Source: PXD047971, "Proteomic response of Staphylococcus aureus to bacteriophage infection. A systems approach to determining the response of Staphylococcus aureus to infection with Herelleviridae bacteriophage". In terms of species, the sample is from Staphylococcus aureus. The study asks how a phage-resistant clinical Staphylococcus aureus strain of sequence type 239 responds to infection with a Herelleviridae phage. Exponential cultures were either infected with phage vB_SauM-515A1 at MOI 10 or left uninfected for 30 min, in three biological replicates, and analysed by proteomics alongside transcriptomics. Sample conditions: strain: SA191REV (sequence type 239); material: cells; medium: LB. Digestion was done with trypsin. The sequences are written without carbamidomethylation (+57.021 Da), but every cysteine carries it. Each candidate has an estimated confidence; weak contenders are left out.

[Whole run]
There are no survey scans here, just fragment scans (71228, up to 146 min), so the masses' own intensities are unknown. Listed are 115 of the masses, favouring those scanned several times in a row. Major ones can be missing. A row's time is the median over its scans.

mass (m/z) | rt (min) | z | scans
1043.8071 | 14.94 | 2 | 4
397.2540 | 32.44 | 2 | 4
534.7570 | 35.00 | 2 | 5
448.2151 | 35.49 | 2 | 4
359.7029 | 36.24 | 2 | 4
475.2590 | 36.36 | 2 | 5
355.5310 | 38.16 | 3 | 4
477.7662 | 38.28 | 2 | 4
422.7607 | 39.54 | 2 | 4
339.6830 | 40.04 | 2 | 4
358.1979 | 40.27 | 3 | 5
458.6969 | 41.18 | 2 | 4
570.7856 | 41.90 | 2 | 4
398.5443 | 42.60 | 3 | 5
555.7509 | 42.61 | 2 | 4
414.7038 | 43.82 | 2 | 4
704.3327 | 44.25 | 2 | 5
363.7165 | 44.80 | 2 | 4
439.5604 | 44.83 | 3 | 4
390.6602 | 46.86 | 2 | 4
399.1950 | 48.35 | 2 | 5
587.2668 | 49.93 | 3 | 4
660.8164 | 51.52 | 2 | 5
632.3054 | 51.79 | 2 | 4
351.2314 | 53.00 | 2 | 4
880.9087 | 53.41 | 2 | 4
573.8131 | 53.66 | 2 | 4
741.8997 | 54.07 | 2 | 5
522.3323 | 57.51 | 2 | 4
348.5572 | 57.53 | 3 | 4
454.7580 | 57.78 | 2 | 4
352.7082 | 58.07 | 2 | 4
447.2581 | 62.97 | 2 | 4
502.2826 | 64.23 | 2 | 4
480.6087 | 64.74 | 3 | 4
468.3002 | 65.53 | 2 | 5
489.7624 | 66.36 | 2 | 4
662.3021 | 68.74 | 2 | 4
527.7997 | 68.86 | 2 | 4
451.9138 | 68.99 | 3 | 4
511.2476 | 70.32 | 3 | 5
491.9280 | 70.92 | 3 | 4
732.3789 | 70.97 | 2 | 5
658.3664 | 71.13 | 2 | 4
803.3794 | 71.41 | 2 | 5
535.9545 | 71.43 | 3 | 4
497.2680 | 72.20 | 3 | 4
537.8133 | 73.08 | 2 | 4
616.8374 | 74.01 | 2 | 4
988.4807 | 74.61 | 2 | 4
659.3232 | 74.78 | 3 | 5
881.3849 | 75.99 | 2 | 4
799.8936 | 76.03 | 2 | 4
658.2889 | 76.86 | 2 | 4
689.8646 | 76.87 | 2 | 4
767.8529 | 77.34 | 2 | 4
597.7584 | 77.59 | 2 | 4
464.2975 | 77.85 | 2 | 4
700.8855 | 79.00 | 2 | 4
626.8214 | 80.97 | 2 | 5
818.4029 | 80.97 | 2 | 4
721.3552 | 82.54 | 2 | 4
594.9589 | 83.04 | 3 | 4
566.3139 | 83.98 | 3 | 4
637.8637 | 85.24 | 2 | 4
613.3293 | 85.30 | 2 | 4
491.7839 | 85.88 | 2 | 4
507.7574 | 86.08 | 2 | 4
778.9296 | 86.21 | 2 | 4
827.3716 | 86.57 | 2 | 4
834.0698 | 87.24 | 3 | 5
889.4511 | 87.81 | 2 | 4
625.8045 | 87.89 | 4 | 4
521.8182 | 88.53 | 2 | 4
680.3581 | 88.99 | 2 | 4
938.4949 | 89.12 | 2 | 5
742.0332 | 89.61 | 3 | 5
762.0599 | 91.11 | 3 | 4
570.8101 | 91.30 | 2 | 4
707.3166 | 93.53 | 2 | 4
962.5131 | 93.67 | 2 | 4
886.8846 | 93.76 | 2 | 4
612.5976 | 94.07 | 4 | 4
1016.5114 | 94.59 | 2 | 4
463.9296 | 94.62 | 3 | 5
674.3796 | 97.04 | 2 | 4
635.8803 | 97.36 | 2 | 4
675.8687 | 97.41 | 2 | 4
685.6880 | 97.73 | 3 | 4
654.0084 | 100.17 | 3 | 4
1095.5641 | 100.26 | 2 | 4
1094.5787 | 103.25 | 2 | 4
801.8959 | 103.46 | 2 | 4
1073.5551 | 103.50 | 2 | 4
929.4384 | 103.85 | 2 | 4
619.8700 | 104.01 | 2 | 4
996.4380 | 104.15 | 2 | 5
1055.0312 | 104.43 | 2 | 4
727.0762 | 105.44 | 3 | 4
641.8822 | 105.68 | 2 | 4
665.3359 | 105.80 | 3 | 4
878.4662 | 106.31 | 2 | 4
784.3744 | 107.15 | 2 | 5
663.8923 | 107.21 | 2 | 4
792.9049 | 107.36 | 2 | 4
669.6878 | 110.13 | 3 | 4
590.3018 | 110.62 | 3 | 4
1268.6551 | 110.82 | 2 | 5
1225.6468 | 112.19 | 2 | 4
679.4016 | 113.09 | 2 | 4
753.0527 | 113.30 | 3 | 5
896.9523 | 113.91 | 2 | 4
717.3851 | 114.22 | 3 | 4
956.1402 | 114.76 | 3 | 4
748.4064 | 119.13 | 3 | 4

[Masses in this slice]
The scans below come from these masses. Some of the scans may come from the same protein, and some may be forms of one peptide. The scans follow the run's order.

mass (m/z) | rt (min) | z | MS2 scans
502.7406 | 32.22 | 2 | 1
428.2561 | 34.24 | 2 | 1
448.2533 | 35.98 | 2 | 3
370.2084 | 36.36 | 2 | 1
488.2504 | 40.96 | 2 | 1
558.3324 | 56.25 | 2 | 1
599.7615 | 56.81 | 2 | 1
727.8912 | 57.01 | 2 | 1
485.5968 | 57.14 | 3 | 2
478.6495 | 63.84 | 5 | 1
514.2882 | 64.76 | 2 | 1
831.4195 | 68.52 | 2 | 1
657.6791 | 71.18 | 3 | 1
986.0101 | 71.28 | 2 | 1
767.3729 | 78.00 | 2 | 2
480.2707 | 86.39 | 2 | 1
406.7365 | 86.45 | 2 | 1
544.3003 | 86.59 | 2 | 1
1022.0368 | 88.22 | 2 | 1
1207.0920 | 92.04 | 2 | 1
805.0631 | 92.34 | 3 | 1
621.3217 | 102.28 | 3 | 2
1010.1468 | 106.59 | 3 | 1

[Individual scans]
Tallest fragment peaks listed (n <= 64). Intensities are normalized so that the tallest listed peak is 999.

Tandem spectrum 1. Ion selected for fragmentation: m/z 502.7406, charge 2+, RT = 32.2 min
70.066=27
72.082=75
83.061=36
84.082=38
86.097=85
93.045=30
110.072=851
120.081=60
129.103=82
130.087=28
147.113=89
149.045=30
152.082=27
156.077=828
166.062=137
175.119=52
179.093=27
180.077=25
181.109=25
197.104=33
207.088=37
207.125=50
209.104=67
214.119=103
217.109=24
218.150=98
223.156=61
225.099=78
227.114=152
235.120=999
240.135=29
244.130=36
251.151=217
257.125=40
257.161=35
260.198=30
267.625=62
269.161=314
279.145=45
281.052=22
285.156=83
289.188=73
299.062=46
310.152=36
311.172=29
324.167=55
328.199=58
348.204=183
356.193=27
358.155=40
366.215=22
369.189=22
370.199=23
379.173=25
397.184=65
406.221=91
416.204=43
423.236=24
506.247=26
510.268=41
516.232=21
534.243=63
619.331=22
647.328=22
Rank 1: HSTAHLMAH (confidence 99%)
Source protein: Threonine--tRNA ligase (thrS, P67584)
Fragment assignments: {"156.077": "y1", "227.114": "y2", "358.155": "y3", "225.099": "b2", "397.184": "b4", "534.243": "b5", "267.625": "b5 2+", "647.328": "b6", "324.167": "b6 2+", "209.104": "y2-H2O", "207.088": "b2-H2O", "379.173": "b4-H2O", "516.232": "b5-H2O", "416.204": "b8-H2O 2+", "197.104": "a2", "369.189": "a4", "506.247": "a5", "619.331": "a6", "310.152": "int TAH", "423.236": "int TAHL", "86.097": "Imm-L/I", "110.072": "Imm-H"}

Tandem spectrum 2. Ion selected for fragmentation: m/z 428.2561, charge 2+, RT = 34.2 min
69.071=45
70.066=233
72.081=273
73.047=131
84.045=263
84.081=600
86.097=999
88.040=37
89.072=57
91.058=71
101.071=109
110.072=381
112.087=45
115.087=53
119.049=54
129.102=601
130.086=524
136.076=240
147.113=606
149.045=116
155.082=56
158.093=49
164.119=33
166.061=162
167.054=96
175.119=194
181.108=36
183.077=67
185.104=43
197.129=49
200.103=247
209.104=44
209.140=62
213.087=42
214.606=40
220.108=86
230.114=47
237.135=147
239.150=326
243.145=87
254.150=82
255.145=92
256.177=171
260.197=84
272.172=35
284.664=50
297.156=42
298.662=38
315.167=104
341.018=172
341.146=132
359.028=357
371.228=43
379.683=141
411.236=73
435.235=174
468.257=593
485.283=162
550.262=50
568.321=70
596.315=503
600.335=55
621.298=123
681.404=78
Rank 1: VRPDQIK (confidence 85%); else something unlisted (confidence 15%)
Source protein: Threonine--tRNA ligase (thrS, P67584)
Fragment assignments: {"147.113": "y1", "260.197": "y2", "600.335": "y5", "256.177": "b2", "468.257": "b4", "596.315": "b5", "298.662": "b5 2+", "129.102": "y1-H2O", "130.086": "y1-NH3", "371.228": "y3-NH3", "239.150": "b2-NH3", "568.321": "a5", "213.087": "int PD", "341.146": "int PDQ", "70.066": "Imm-P", "72.081": "Imm-V", "84.045": "Imm-Q-NH3", "84.081": "Imm-K-NH3", "86.097": "Imm-L/I", "88.040": "Imm-D", "101.071": "Imm-Q", "112.087": "Imm-R-NH3"}

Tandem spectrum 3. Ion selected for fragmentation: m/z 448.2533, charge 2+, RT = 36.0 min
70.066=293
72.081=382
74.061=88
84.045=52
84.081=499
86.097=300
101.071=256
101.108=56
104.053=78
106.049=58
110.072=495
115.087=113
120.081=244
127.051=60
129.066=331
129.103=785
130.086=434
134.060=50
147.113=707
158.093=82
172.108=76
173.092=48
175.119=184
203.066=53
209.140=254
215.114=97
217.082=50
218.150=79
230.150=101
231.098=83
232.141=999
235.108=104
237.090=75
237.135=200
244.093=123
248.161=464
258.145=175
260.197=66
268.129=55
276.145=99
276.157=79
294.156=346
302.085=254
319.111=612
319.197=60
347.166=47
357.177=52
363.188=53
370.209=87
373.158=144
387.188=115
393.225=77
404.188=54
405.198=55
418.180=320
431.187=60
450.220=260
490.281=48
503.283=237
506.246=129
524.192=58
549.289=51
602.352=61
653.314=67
Rank 1: GVHVPSTAK (confidence 99%)
Source protein: Threonine--tRNA ligase (thrS, P67584)
Fragment assignments: {"147.113": "y1", "218.150": "y2", "319.197": "y3", "503.283": "y5", "602.352": "y6", "370.209": "y7 2+", "294.156": "b3", "393.225": "b4", "490.281": "b5", "130.086": "y1-NH3", "276.145": "b3-H2O", "129.103": "a2", "357.177": "int PSTA", "70.066": "Imm-P", "72.081": "Imm-V", "74.061": "Imm-T", "84.081": "Imm-K-NH3", "101.108": "Imm-K", "110.072": "Imm-H"}
Probable co-eluting peptide: AGDFTEEK [z=2] - b2 129.066, b3 244.093, y2 276.157, y3 405.198, y4 506.246, y5 653.314

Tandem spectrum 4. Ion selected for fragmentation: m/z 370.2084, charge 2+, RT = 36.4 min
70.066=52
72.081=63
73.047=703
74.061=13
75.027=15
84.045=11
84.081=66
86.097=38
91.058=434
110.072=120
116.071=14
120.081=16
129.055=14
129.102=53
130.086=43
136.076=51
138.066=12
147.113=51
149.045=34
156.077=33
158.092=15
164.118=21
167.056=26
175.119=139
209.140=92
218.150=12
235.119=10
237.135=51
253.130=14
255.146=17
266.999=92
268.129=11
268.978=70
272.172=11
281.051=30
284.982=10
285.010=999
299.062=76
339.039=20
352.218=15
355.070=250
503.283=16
Rank 1: unknown

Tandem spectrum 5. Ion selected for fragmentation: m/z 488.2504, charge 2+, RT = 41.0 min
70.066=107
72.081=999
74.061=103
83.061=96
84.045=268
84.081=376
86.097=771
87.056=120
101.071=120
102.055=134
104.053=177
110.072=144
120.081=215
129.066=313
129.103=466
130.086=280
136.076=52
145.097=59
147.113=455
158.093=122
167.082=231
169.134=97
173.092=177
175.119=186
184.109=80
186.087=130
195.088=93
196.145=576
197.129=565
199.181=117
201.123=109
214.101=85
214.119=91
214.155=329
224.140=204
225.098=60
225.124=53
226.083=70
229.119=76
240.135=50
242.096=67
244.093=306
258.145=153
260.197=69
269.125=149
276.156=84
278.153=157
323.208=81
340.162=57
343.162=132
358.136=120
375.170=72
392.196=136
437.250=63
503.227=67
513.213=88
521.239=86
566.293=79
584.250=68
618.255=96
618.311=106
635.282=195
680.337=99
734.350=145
Rank 1: QIVNENMK (confidence 99%)
Source protein: Threonine--tRNA ligase (thrS, P67584)
Fragment assignments: {"147.113": "y1", "278.153": "y2", "392.196": "y3", "521.239": "y4", "635.282": "y5", "734.350": "y6", "129.103": "y1-H2O", "130.086": "y1-NH3", "375.170": "y3-NH3", "503.227": "y4-H2O", "618.255": "y5-NH3", "224.140": "b2-H2O", "225.124": "b2-NH3", "323.208": "b3-H2O", "437.250": "b4-H2O", "566.293": "b5-H2O", "680.337": "b6-H2O", "101.071": "a1", "214.155": "a2", "214.119": "int VN", "226.083": "int NE-H2O", "244.093": "int NE", "343.162": "int VNE", "358.136": "int NEN", "72.081": "Imm-V", "84.045": "Imm-E-H2O", "84.081": "Imm-K-NH3", "86.097": "Imm-L/I", "87.056": "Imm-N", "102.055": "Imm-E", "104.053": "Imm-M"}

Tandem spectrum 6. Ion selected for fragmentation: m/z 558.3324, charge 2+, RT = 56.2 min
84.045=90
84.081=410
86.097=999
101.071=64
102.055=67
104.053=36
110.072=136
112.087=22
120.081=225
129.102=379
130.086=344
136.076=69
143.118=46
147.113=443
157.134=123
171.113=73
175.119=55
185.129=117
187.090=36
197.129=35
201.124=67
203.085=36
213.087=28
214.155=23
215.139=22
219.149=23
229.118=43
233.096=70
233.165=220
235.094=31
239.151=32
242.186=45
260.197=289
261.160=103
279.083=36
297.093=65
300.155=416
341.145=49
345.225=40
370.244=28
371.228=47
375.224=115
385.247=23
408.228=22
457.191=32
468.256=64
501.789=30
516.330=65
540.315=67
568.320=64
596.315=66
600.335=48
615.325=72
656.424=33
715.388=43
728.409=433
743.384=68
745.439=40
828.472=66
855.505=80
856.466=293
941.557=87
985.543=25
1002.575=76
Compared with scan 2, this peptide measures about 260.15 Da heavier. Shared peaks include that scan's y1, y2 and y5. Shifted by that mass: that scan's b2 to 516.330 (b4 here), b4 to 728.409 (b6 here), b5 to 856.466 (b7 here).
Rank 1: IFVRPDQIK (confidence 99%)
Source protein: Threonine--tRNA ligase (thrS, P67584)
Fragment assignments: {"147.113": "y1", "260.197": "y2", "600.335": "y5", "855.505": "y7", "1002.575": "y8", "501.789": "y8 2+", "261.160": "b2", "516.330": "b4", "728.409": "b6", "856.466": "b7", "129.102": "y1-H2O", "130.086": "y1-NH3", "242.186": "y2-H2O", "370.244": "y3-H2O", "371.228": "y3-NH3", "985.543": "y8-NH3", "233.165": "a2", "828.472": "a7", "213.087": "int PD", "341.145": "int PDQ", "468.256": "int VRPD", "84.045": "Imm-Q-NH3", "84.081": "Imm-K-NH3", "86.097": "Imm-L/I", "101.071": "Imm-Q", "112.087": "Imm-R-NH3", "120.081": "Imm-F"}

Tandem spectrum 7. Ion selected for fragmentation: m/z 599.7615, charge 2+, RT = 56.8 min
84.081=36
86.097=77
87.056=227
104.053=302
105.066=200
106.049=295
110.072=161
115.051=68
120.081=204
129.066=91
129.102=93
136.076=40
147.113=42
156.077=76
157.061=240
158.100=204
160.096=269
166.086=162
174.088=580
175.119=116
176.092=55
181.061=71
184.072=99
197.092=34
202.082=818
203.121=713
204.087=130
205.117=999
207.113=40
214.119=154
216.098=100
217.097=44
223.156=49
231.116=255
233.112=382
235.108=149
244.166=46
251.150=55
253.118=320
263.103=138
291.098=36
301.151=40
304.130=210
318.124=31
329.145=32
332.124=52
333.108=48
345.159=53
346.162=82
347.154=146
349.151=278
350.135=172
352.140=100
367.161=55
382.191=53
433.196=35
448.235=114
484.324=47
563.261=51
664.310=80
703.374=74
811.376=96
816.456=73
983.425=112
Rank 1: SQGDFTDLCR (confidence 85%); else something unlisted (confidence 15%)
Source protein: Threonine--tRNA ligase (thrS, P67584)
Fragment assignments: {"175.119": "y1", "448.235": "y3", "563.261": "y4", "664.310": "y5", "811.376": "y6", "983.425": "y8", "216.098": "b2", "318.124": "y2-NH3", "86.097": "Imm-L/I", "120.081": "Imm-F"}

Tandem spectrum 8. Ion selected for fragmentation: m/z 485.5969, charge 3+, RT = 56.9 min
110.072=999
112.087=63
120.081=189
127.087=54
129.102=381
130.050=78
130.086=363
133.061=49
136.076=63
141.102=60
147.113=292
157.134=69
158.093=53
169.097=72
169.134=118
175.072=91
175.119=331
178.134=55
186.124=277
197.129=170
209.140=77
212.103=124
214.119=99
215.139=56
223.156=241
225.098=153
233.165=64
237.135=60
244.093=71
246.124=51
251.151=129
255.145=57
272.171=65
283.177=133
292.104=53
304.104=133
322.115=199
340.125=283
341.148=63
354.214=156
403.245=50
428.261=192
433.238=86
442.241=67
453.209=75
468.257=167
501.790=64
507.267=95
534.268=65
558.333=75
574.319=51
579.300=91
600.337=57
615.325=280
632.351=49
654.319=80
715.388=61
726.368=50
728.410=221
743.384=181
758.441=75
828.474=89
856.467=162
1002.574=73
Compared with scan 6, this peptide measures about 339.12 Da heavier. Shared peaks include scan 6's y1, y5, y8 and y8 2+.
Rank 1: DSHIFVRPDQIK (confidence 99%)
Source protein: Threonine--tRNA ligase (thrS, P67584)
Fragment assignments: {"147.113": "y1", "600.337": "y5", "1002.574": "y8", "501.790": "y8 2+", "558.333": "y9 2+", "340.125": "b3", "453.209": "b4", "534.268": "b9 2+", "129.102": "y1-H2O", "130.086": "y1-NH3", "322.115": "b3-H2O", "175.072": "a2", "341.148": "int PDQ", "403.245": "int FVR", "468.257": "int VRPD", "110.072": "Imm-H", "112.087": "Imm-R-NH3", "120.081": "Imm-F"}

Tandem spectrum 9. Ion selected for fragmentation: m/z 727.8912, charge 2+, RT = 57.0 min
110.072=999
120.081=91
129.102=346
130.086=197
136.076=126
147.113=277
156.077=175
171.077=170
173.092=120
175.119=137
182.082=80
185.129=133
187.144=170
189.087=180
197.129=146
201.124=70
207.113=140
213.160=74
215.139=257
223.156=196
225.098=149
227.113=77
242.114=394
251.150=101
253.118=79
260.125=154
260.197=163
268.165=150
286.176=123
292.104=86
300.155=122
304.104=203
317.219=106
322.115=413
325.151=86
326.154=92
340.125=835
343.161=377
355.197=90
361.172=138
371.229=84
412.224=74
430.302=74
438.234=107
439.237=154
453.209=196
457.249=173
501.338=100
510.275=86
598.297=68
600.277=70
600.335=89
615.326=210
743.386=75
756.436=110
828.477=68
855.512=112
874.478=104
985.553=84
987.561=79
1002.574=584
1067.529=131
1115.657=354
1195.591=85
The same neutral mass as scan 8, at another charge and at about the same time. The peaks in common include that scan's b3, b4, y1, y5 and y8.
Rank 1: DSHIFVRPDQIK (confidence 99%)
Source protein: Threonine--tRNA ligase (thrS, P67584)
Fragment assignments: {"147.113": "y1", "260.197": "y2", "600.335": "y5", "756.436": "y6", "855.512": "y7", "1002.574": "y8", "1115.657": "y9", "340.125": "b3", "453.209": "b4", "600.277": "b5", "1067.529": "b9", "1195.591": "b10", "598.297": "b10 2+", "129.102": "y1-H2O", "130.086": "y1-NH3", "371.229": "y3-NH3", "985.553": "y8-NH3", "322.115": "b3-H2O", "223.156": "int HI-CO", "225.098": "int SH", "251.150": "int HI", "110.072": "Imm-H", "120.081": "Imm-F"}

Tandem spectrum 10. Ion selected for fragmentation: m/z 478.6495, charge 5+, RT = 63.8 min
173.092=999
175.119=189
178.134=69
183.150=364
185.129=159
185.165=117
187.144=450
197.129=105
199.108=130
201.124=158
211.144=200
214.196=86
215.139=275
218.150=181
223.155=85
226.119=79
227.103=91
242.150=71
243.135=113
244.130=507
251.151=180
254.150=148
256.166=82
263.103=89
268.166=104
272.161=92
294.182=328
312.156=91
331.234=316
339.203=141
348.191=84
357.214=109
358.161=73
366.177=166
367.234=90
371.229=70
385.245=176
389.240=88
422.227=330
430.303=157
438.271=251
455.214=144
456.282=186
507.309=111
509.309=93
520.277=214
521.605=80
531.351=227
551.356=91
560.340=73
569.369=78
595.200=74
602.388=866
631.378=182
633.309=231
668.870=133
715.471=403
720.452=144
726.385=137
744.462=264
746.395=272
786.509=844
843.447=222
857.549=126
Rank 1: FDLTYIGQDGEHHRPVVIHR (confidence 90%)
Source protein: Threonine--tRNA ligase (thrS, P67584)
Fragment assignments: {"175.119": "y1", "720.452": "y6", "507.309": "y8 2+", "668.870": "y11 2+", "726.385": "y12 2+", "263.103": "b2", "348.191": "a3"}

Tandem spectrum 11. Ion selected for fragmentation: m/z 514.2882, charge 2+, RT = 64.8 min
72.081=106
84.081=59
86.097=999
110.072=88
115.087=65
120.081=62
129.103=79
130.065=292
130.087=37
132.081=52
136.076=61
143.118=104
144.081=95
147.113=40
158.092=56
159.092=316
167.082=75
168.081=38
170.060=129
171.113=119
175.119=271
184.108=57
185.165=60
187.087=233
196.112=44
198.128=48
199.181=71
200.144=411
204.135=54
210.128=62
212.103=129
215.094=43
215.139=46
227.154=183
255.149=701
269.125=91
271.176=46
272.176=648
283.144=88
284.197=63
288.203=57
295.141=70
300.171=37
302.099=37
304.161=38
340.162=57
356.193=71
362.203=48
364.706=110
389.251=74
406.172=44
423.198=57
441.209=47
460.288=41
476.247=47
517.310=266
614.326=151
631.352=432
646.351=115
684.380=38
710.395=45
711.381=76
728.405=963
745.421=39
Rank 1: WLPNGATIR (confidence 99%)
Source protein: Threonine--tRNA ligase (thrS, P67584)
Fragment assignments: {"175.119": "y1", "288.203": "y2", "389.251": "y3", "460.288": "y4", "517.310": "y5", "631.352": "y6", "728.405": "y7", "364.706": "y7 2+", "300.171": "b2", "158.092": "y1-NH3", "271.176": "y2-NH3", "614.326": "y6-NH3", "710.395": "y7-H2O", "711.381": "y7-NH3", "356.193": "y7-NH3 2+", "272.176": "a2", "184.108": "int PN-CO", "212.103": "int PN", "215.139": "int TI", "269.125": "int PNG", "340.162": "int PNGA", "441.209": "int PNGAT", "86.097": "Imm-L/I", "159.092": "Imm-W"}

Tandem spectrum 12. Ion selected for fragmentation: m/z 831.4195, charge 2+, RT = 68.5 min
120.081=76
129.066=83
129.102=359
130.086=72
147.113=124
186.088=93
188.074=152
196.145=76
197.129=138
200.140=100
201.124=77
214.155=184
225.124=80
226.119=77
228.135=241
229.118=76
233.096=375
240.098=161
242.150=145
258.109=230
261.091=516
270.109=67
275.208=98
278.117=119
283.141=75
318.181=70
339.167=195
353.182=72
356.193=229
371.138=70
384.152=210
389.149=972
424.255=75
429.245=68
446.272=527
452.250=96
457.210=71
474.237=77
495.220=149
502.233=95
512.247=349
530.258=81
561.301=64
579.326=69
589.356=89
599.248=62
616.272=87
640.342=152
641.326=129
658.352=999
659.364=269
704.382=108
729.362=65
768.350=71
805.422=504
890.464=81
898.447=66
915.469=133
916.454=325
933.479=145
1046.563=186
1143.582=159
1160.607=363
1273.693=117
Rank 1: MEQINIQFPDGNKK (confidence 99%)
Source protein: Threonine--tRNA ligase (thrS, P67584)
Fragment assignments: {"147.113": "y1", "275.208": "y2", "446.272": "y4", "561.301": "y5", "658.352": "y6", "805.422": "y7", "933.479": "y8", "1046.563": "y9", "1160.607": "y10", "1273.693": "y11", "261.091": "b2", "389.149": "b3", "502.233": "b4", "616.272": "b5", "729.362": "b6", "129.102": "y1-H2O", "130.086": "y1-NH3", "429.245": "y4-NH3", "640.342": "y6-H2O", "641.326": "y6-NH3", "915.469": "y8-H2O", "916.454": "y8-NH3", "1143.582": "y10-NH3", "371.138": "b3-H2O", "599.248": "b5-NH3", "233.096": "a2", "474.237": "a4", "200.140": "int IN-CO", "214.155": "int QI-CO", "228.135": "int IN", "240.098": "int EQ-H2O", "242.150": "int QI", "258.109": "int EQ", "270.109": "int PDG", "356.193": "int QIN", "384.152": "int PDGN", "512.247": "int PDGNK", "120.081": "Imm-F"}

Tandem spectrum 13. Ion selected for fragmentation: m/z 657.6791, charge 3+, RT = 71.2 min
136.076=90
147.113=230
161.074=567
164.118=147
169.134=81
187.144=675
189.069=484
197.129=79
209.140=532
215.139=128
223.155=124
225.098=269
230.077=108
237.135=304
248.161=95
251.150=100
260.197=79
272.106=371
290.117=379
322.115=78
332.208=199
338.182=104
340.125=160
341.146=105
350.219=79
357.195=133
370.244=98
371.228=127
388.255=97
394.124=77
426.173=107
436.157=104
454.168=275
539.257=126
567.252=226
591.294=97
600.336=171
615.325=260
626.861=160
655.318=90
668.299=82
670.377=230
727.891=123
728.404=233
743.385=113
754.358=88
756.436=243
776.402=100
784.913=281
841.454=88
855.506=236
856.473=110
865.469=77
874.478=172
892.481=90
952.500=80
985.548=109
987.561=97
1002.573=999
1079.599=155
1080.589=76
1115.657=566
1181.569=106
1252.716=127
Compared with scan 8, this peptide measures about 516.25 Da heavier. The peaks in common include scan 8's y1, y5 and y8.
Rank 1: GMTLNDSHIFVRPDQIK (confidence 90%)
Source protein: Threonine--tRNA ligase (thrS, P67584)
Fragment assignments: {"147.113": "y1", "260.197": "y2", "388.255": "y3", "600.336": "y5", "756.436": "y6", "855.506": "y7", "1002.573": "y8", "1115.657": "y9", "1252.716": "y10", "626.861": "y10 2+", "670.377": "y11 2+", "727.891": "y12 2+", "784.913": "y13 2+", "841.454": "y14 2+", "189.069": "b2", "290.117": "b3", "370.244": "y3-H2O", "371.228": "y3-NH3", "985.548": "y8-NH3", "776.402": "y13-NH3 2+", "272.106": "b3-H2O", "161.074": "a2", "187.144": "int TL-CO", "197.129": "int TL-H2O", "215.139": "int TL", "223.155": "int HI-CO", "225.098": "int SH", "230.077": "int ND", "251.150": "int HI", "322.115": "int DSH-H2O", "338.182": "int SHI", "340.125": "int DSH", "341.146": "int PDQ", "454.168": "int NDSH"}
Probable co-eluting peptide: HVLIVYDDLTK [z=2] - b2 237.135, y2 248.161, b3 350.219, y5 591.294, y6 754.358, y9 1079.599

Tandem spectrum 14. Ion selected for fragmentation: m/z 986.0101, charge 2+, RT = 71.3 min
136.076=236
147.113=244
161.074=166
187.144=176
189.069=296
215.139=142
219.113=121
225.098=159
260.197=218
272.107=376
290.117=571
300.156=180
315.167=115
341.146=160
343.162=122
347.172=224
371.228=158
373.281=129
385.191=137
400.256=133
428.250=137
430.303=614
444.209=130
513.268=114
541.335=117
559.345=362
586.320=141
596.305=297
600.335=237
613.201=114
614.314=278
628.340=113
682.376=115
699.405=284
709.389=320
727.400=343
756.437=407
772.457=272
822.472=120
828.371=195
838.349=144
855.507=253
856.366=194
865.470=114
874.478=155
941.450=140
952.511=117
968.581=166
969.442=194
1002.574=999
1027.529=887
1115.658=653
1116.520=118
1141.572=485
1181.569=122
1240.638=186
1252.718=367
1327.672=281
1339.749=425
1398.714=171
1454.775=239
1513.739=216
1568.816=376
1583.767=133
The same neutral mass as scan 13, in a different charge state and at about the same time. Recurring here: scan 13's y1, y2, y5, y6, y7, y8, y9 and y10.
Rank 1: GMTLNDSHIFVRPDQIK (confidence 99%)
Source protein: Threonine--tRNA ligase (thrS, P67584)
Fragment assignments: {"147.113": "y1", "260.197": "y2", "600.335": "y5", "756.437": "y6", "855.507": "y7", "1002.574": "y8", "1115.658": "y9", "1252.718": "y10", "1339.749": "y11", "1454.775": "y12", "1568.816": "y13", "189.069": "b2", "290.117": "b3", "856.366": "b8", "969.442": "b9", "1116.520": "b10", "1583.767": "b14", "371.228": "y3-NH3", "272.107": "b3-H2O", "385.191": "b4-H2O", "838.349": "b8-H2O", "161.074": "a2", "828.371": "a8", "941.450": "a9", "187.144": "int TL-CO", "215.139": "int TL", "225.098": "int SH", "341.146": "int PDQ", "343.162": "int LND", "444.209": "int TLND"}

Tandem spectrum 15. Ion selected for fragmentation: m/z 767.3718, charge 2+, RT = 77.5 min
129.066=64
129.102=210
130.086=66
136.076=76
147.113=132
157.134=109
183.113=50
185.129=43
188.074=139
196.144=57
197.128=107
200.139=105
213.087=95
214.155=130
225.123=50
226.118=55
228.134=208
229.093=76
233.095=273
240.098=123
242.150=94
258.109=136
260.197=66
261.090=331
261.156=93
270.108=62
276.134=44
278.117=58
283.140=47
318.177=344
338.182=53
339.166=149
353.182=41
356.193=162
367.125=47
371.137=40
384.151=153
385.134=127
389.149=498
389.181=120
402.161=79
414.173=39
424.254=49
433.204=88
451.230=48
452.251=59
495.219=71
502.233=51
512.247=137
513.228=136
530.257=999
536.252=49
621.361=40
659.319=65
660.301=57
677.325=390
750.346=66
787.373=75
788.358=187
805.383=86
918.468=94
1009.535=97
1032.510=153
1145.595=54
Compared with scan 12, the neutral mass is about 128.10 Da lighter. Recurring here: that scan's b2, b3, b4 and y1. Moved by the same mass: scan 12's y4 to 318.177 (y3 here), y5 to 433.204 (y4 here), y6 to 530.257 (y5 here), y7 to 677.325 (y6 here), y8 to 805.383 (y7 here).
Rank 1: MEQINIQFPDGNK (confidence 99%)
Source protein: Threonine--tRNA ligase (thrS, P67584)
Fragment assignments: {"147.113": "y1", "261.156": "y2", "318.177": "y3", "433.204": "y4", "530.257": "y5", "677.325": "y6", "339.166": "y6 2+", "805.383": "y7", "918.468": "y8", "1032.510": "y9", "1145.595": "y10", "261.090": "b2", "389.149": "b3", "502.233": "b4", "129.102": "y1-H2O", "130.086": "y1-NH3", "512.247": "y5-H2O", "513.228": "y5-NH3", "659.319": "y6-H2O", "660.301": "y6-NH3", "787.373": "y7-H2O", "788.358": "y7-NH3", "371.137": "b3-H2O", "233.095": "a2", "200.139": "int IN-CO", "213.087": "int PD", "214.155": "int QI-CO", "228.134": "int IN", "240.098": "int EQ-H2O", "242.150": "int QI", "258.109": "int EQ", "270.108": "int PDG", "276.134": "int QF", "356.193": "int QIN", "384.151": "int PDGN"}

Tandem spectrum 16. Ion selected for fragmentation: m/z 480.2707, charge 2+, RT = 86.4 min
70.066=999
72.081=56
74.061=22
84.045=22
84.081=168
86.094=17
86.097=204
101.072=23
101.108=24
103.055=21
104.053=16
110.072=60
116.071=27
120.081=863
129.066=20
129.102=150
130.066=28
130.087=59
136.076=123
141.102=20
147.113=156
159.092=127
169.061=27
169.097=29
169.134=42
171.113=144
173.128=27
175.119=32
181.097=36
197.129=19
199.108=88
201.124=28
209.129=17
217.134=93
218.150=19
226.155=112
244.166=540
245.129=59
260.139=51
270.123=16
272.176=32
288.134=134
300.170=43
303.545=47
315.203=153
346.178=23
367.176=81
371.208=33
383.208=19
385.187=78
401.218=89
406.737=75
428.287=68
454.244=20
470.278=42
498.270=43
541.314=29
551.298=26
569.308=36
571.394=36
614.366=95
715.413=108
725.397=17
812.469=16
Rank 1: FPTWLAPK (confidence 99%)
Source protein: Threonine--tRNA ligase (thrS, P67584)
Fragment assignments: {"147.113": "y1", "244.166": "y2", "315.203": "y3", "428.287": "y4", "614.366": "y5", "715.413": "y6", "812.469": "y7", "406.737": "y7 2+", "245.129": "b2", "346.178": "b3", "129.102": "y1-H2O", "130.087": "y1-NH3", "226.155": "y2-H2O", "217.134": "a2", "141.102": "int AP-CO", "169.097": "int AP", "171.113": "int PT-CO", "181.097": "int PT-H2O", "199.108": "int PT", "260.139": "int TW-CO", "270.123": "int TW-H2O", "272.176": "int WL-CO", "288.134": "int TW", "300.170": "int WL", "367.176": "int PTW-H2O", "371.208": "int WLA", "383.208": "int TWL-H2O", "385.187": "int PTW", "401.218": "int TWL", "498.270": "int PTWL", "569.308": "int PTWLA", "70.066": "Imm-P", "74.061": "Imm-T", "84.081": "Imm-K-NH3", "86.097": "Imm-L/I", "101.108": "Imm-K", "120.081": "Imm-F", "159.092": "Imm-W"}

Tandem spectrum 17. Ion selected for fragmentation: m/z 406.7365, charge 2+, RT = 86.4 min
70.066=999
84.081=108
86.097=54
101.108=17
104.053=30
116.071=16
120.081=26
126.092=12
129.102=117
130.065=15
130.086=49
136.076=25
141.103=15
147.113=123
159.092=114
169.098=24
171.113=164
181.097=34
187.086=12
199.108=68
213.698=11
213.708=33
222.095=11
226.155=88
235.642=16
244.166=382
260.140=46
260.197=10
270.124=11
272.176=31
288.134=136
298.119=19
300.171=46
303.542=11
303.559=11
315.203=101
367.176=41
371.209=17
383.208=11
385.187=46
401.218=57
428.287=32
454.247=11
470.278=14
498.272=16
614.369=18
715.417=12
Against scan 16, this peptide measures about 147.07 Da lighter. Shared peaks include that scan's y1, y2, y3, y4, y5 and y6. Moved by the same mass: scan 16's b3 to 199.108 (b2 here).
Rank 1: PTWLAPK (confidence 99%)
Source protein: Threonine--tRNA ligase (thrS, P67584)
Fragment assignments: {"147.113": "y1", "244.166": "y2", "315.203": "y3", "428.287": "y4", "614.369": "y5", "715.417": "y6", "199.108": "b2", "385.187": "b3", "498.272": "b4", "129.102": "y1-H2O", "130.086": "y1-NH3", "226.155": "y2-H2O", "181.097": "b2-H2O", "367.176": "b3-H2O", "171.113": "a2", "470.278": "a4", "141.103": "int AP-CO", "169.098": "int AP", "260.140": "int TW-CO", "270.124": "int TW-H2O", "272.176": "int WL-CO", "288.134": "int TW", "300.171": "int WL", "371.209": "int WLA", "383.208": "int TWL-H2O", "401.218": "int TWL", "70.066": "Imm-P", "84.081": "Imm-K-NH3", "86.097": "Imm-L/I", "101.108": "Imm-K", "159.092": "Imm-W"}

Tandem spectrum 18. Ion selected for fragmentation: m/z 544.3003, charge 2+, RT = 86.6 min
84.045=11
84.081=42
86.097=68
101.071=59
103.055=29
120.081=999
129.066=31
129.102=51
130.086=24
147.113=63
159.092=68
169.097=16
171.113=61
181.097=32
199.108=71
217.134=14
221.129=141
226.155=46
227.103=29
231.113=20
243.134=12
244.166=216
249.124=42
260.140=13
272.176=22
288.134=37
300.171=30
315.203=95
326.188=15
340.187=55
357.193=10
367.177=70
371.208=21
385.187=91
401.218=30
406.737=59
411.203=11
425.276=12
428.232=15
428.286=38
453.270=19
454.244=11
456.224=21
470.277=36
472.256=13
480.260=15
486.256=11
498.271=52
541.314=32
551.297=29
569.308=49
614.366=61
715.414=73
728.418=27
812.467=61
Against scan 16, this peptide measures about 128.06 Da heavier. Recurring here: scan 16's y1, y2, y3, y4, y5, y6, y7 and y7 2+.
Rank 1: GAFPTWLAPK (confidence 99%)
Source protein: Threonine--tRNA ligase (thrS, P67584)
Fragment assignments: {"147.113": "y1", "244.166": "y2", "315.203": "y3", "428.286": "y4", "614.366": "y5", "715.414": "y6", "812.467": "y7", "406.737": "y7 2+", "129.066": "b2", "129.102": "y1-H2O", "130.086": "y1-NH3", "226.155": "y2-H2O", "456.224": "b5-H2O", "101.071": "a2", "169.097": "int AP", "171.113": "int PT-CO", "181.097": "int PT-H2O", "199.108": "int PT", "260.140": "int TW-CO", "272.176": "int WL-CO", "288.134": "int TW", "300.171": "int WL", "367.177": "int PTW-H2O", "371.208": "int WLA", "385.187": "int PTW", "401.218": "int TWL", "472.256": "int TWLA", "498.271": "int PTWL", "569.308": "int PTWLA", "84.081": "Imm-K-NH3", "86.097": "Imm-L/I", "120.081": "Imm-F", "159.092": "Imm-W"}

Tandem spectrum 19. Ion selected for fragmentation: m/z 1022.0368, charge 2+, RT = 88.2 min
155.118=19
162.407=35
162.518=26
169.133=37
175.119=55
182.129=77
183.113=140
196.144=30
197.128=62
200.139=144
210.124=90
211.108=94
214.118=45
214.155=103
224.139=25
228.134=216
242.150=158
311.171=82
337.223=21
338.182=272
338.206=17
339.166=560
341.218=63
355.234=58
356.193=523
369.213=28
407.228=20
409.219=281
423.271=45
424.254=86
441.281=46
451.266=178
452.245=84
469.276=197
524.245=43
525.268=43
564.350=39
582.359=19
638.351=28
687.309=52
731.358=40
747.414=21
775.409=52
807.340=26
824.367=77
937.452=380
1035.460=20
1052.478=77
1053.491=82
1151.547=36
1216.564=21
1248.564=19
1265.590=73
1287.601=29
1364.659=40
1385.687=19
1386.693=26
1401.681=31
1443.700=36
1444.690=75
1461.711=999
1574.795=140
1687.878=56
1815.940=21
Rank 1: QVQIIPVNVDLHYDYAR (confidence 99%)
Source protein: Threonine--tRNA ligase (thrS, P67584)
Fragment assignments: {"175.119": "y1", "409.219": "y3", "524.245": "y4", "687.309": "y5", "824.367": "y6", "937.452": "y7", "1052.478": "y8", "1151.547": "y9", "1265.590": "y10", "1364.659": "y11", "1461.711": "y12", "731.358": "y12 2+", "1574.795": "y13", "1687.878": "y14", "1815.940": "y15", "228.134": "b2", "356.193": "b3", "469.276": "b4", "582.359": "b5", "807.340": "y6-NH3", "1035.460": "y8-NH3", "1248.564": "y10-NH3", "1443.700": "y12-H2O", "1444.690": "y12-NH3", "210.124": "b2-H2O", "211.108": "b2-NH3", "338.182": "b3-H2O", "339.166": "b3-NH3", "451.266": "b4-H2O", "452.245": "b4-NH3", "564.350": "b5-H2O", "200.139": "a2", "441.281": "a4", "169.133": "int PV-CO", "197.128": "int PV", "214.118": "int VN", "214.155": "int QI-CO", "242.150": "int QI", "311.171": "int PVN", "341.218": "int VQI", "355.234": "int QII", "424.254": "int IPVN", "525.268": "int PVNVD", "638.351": "int PVNVDL"}

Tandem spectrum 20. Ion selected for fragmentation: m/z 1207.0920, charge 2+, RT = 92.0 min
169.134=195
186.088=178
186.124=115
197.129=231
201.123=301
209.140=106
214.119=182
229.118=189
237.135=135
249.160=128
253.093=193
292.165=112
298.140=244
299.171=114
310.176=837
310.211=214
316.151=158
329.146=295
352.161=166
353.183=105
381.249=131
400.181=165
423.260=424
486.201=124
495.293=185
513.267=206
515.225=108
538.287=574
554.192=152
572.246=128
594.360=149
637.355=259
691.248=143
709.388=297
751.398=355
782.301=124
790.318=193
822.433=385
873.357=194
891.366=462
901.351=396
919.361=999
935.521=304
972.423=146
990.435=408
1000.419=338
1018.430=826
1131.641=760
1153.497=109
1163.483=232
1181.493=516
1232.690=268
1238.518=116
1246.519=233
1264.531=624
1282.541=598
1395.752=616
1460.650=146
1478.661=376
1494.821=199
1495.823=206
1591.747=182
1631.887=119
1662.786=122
Rank 1: EVSMGYDHVYTPVLANVDLYK (confidence 99%)
Source protein: Threonine--tRNA ligase (thrS, P67584)
Fragment assignments: {"310.176": "y2", "423.260": "y3", "538.287": "y4", "637.355": "y5", "751.398": "y6", "822.433": "y7", "935.521": "y8", "1131.641": "y10", "1232.690": "y11", "1395.752": "y12", "1494.821": "y13", "1631.887": "y14", "229.118": "b2", "316.151": "b3", "782.301": "b7", "919.361": "b8", "1018.430": "b9", "1181.493": "b10", "1282.541": "b11", "1478.661": "b13", "1591.747": "b14", "1662.786": "b15", "292.165": "y2-H2O", "298.140": "b3-H2O", "486.201": "b5-H2O", "901.351": "b8-H2O", "1000.419": "b9-H2O", "1163.483": "b10-H2O", "1264.531": "b11-H2O", "1460.650": "b13-H2O", "201.123": "a2", "891.366": "a8", "990.435": "a9", "1153.497": "a10", "169.134": "int PV-CO", "186.088": "int AN", "186.124": "int NV-CO", "197.129": "int PV", "209.140": "int HV-CO", "214.119": "int NV", "237.135": "int HV", "253.093": "int DH", "299.171": "int LAN", "310.211": "int PVL", "329.146": "int NVD", "352.161": "int DHV", "381.249": "int PVLA", "400.181": "int ANVD", "495.293": "int PVLAN", "515.225": "int YDHV", "594.360": "int PVLANV", "1495.823": "y13 isotope"}

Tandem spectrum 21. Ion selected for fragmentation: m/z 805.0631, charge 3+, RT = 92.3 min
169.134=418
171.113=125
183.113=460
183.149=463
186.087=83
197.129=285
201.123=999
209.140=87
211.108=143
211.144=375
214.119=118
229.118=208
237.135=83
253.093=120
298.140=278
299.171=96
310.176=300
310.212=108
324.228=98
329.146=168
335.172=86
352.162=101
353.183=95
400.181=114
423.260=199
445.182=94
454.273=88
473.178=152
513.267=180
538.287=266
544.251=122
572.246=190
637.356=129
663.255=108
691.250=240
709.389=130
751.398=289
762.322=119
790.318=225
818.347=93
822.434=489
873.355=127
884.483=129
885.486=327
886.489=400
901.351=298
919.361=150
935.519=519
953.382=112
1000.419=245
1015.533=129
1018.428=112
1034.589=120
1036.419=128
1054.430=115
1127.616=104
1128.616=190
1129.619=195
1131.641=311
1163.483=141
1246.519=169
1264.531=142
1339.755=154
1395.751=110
The same neutral mass as scan 20, at another charge and at about the same time. Shared peaks include that scan's y3, y4, y5, y6, y7, y8, y10 and y12.
Rank 1: EVSMGYDHVYTPVLANVDLYK (confidence 99%)
Source protein: Threonine--tRNA ligase (thrS, P67584)
Fragment assignments: {"310.176": "y2", "423.260": "y3", "538.287": "y4", "637.356": "y5", "751.398": "y6", "822.434": "y7", "935.519": "y8", "1034.589": "y9", "1131.641": "y10", "1395.751": "y12", "229.118": "b2", "919.361": "b8", "1018.428": "b9", "211.108": "b2-H2O", "298.140": "b3-H2O", "901.351": "b8-H2O", "1000.419": "b9-H2O", "1163.483": "b10-H2O", "1264.531": "b11-H2O", "201.123": "a2", "169.134": "int PV-CO", "186.087": "int AN", "197.129": "int PV", "209.140": "int HV-CO", "214.119": "int NV", "237.135": "int HV", "253.093": "int DH", "299.171": "int LAN", "310.212": "int PVL", "329.146": "int NVD", "352.162": "int DHV", "400.181": "int ANVD", "473.178": "int GYDH"}

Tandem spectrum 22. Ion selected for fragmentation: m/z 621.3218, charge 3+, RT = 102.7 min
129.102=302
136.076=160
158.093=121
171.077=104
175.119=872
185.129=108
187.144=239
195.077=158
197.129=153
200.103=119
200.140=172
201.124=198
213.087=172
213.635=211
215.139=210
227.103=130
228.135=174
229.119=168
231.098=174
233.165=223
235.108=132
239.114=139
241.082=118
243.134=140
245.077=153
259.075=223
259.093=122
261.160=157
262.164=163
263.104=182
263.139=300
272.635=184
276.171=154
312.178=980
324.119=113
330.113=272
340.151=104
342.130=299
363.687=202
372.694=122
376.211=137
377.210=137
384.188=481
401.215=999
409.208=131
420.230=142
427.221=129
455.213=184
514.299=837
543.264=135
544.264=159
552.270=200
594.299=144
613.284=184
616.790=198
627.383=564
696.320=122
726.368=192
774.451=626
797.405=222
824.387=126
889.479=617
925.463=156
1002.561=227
Rank 1: EETLSTAQLDFLLPER (confidence 99%)
Source protein: Threonine--tRNA ligase (thrS, P67584)
Fragment assignments: {"175.119": "y1", "401.215": "y3", "514.299": "y4", "627.383": "y5", "774.451": "y6", "889.479": "y7", "1002.561": "y8", "259.093": "b2", "158.093": "y1-NH3", "384.188": "y3-NH3", "241.082": "b2-H2O", "342.130": "b3-H2O", "455.213": "b4-H2O", "231.098": "a2", "187.144": "int TL-CO", "197.129": "int TL-H2O", "200.103": "int AQ", "201.124": "int LS", "215.139": "int TL", "227.103": "int PE", "229.119": "int LD", "233.165": "int FL-CO", "235.108": "int DF-CO", "261.160": "int FL", "263.104": "int DF"}
Probable co-eluting peptide: HTAPHVTLMDEIDVQALWDHR [z=4] - b2 239.114, y2 312.178, b5 544.264, y4 613.284, y5 726.368, y6 797.405, y7 925.463

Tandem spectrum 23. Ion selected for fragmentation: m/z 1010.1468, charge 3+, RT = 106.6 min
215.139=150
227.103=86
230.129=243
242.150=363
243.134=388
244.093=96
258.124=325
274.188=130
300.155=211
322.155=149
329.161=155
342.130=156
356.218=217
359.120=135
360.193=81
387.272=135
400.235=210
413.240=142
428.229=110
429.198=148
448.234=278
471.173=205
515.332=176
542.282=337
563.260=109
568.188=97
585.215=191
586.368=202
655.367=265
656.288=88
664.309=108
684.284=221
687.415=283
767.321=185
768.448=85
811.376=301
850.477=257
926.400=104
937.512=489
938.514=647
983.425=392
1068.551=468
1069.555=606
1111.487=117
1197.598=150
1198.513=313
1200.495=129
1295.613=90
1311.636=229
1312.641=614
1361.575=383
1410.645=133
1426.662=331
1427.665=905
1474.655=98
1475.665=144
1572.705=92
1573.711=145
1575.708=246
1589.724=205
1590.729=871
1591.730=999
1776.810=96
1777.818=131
Rank 1: LELIDAIPEDENVTLYSQGDFTDLCR with an M+2 precursor (confidence 55%); else LELIDAIPEDEN[+0.9840]VTLYSQGDFTDLCR with an M+1 precursor (confidence 40%)
The 1 Da shift has two readings: isotope or deamidation.
Source protein: Threonine--tRNA ligase (thrS, P67584)
Fragment assignments for the first candidate: {"448.234": "y3", "563.260": "y4", "664.309": "y5", "811.376": "y6", "926.400": "y7", "983.425": "y8", "1111.487": "y9", "1198.513": "y10", "1361.575": "y11", "1474.655": "y12", "1575.708": "y13", "243.134": "b2", "356.218": "b3", "655.367": "b6", "768.448": "b7", "215.139": "a2", "300.155": "int IDA", "342.130": "int PED", "359.120": "int DEN", "413.240": "int LIDA", "471.173": "int PEDE", "585.215": "int PEDEN", "684.284": "int PEDENV", "1475.665": "y12 isotope"}

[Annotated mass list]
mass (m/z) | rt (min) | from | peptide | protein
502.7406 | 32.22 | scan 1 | HSTAHLMAH | thrS
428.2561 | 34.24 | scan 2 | VRPDQIK | thrS
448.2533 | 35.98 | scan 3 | GVHVPSTAK | thrS
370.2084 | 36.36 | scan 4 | no label | -
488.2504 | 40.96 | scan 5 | QIVNENMK | thrS
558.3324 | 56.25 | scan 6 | IFVRPDQIK | thrS
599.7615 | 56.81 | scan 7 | SQGDFTDLCR | thrS
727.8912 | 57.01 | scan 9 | DSHIFVRPDQIK | thrS
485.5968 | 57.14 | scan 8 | DSHIFVRPDQIK | thrS
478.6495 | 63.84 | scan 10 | FDLTYIGQDGEHHRPVVIHR | thrS
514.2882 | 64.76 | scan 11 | WLPNGATIR | thrS
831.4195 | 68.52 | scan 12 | MEQINIQFPDGNKK | thrS
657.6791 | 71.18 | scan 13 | GMTLNDSHIFVRPDQIK | thrS
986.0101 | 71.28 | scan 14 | GMTLNDSHIFVRPDQIK | thrS
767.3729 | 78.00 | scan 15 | MEQINIQFPDGNK | thrS
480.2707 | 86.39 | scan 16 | FPTWLAPK | thrS
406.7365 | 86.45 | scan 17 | PTWLAPK | thrS
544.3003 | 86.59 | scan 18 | GAFPTWLAPK | thrS
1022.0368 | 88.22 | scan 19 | QVQIIPVNVDLHYDYAR | thrS
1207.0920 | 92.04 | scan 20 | EVSMGYDHVYTPVLANVDLYK | thrS
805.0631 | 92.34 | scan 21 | EVSMGYDHVYTPVLANVDLYK | thrS
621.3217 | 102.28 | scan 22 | EETLSTAQLDFLLPER | thrS
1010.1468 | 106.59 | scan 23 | LELIDAIPEDENVTLYSQGDFTDLCR with an M+2 precursor (uncertain) | thrS

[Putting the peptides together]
- Scans 1, 2, 3, 5, 6, 7, 8, 9, 10, 11, 12, 13, 14, 15, 16, 17, 18, 19, 20, 21, 22 and 23: 19 peptides of Threonine--tRNA ligase (thrS, P67584). These scans cover residues 1-14, 75-83, 128-135, 157-191, 266-274, 285-305, 380-396, 483-518 and 537-563 of its 645 residues.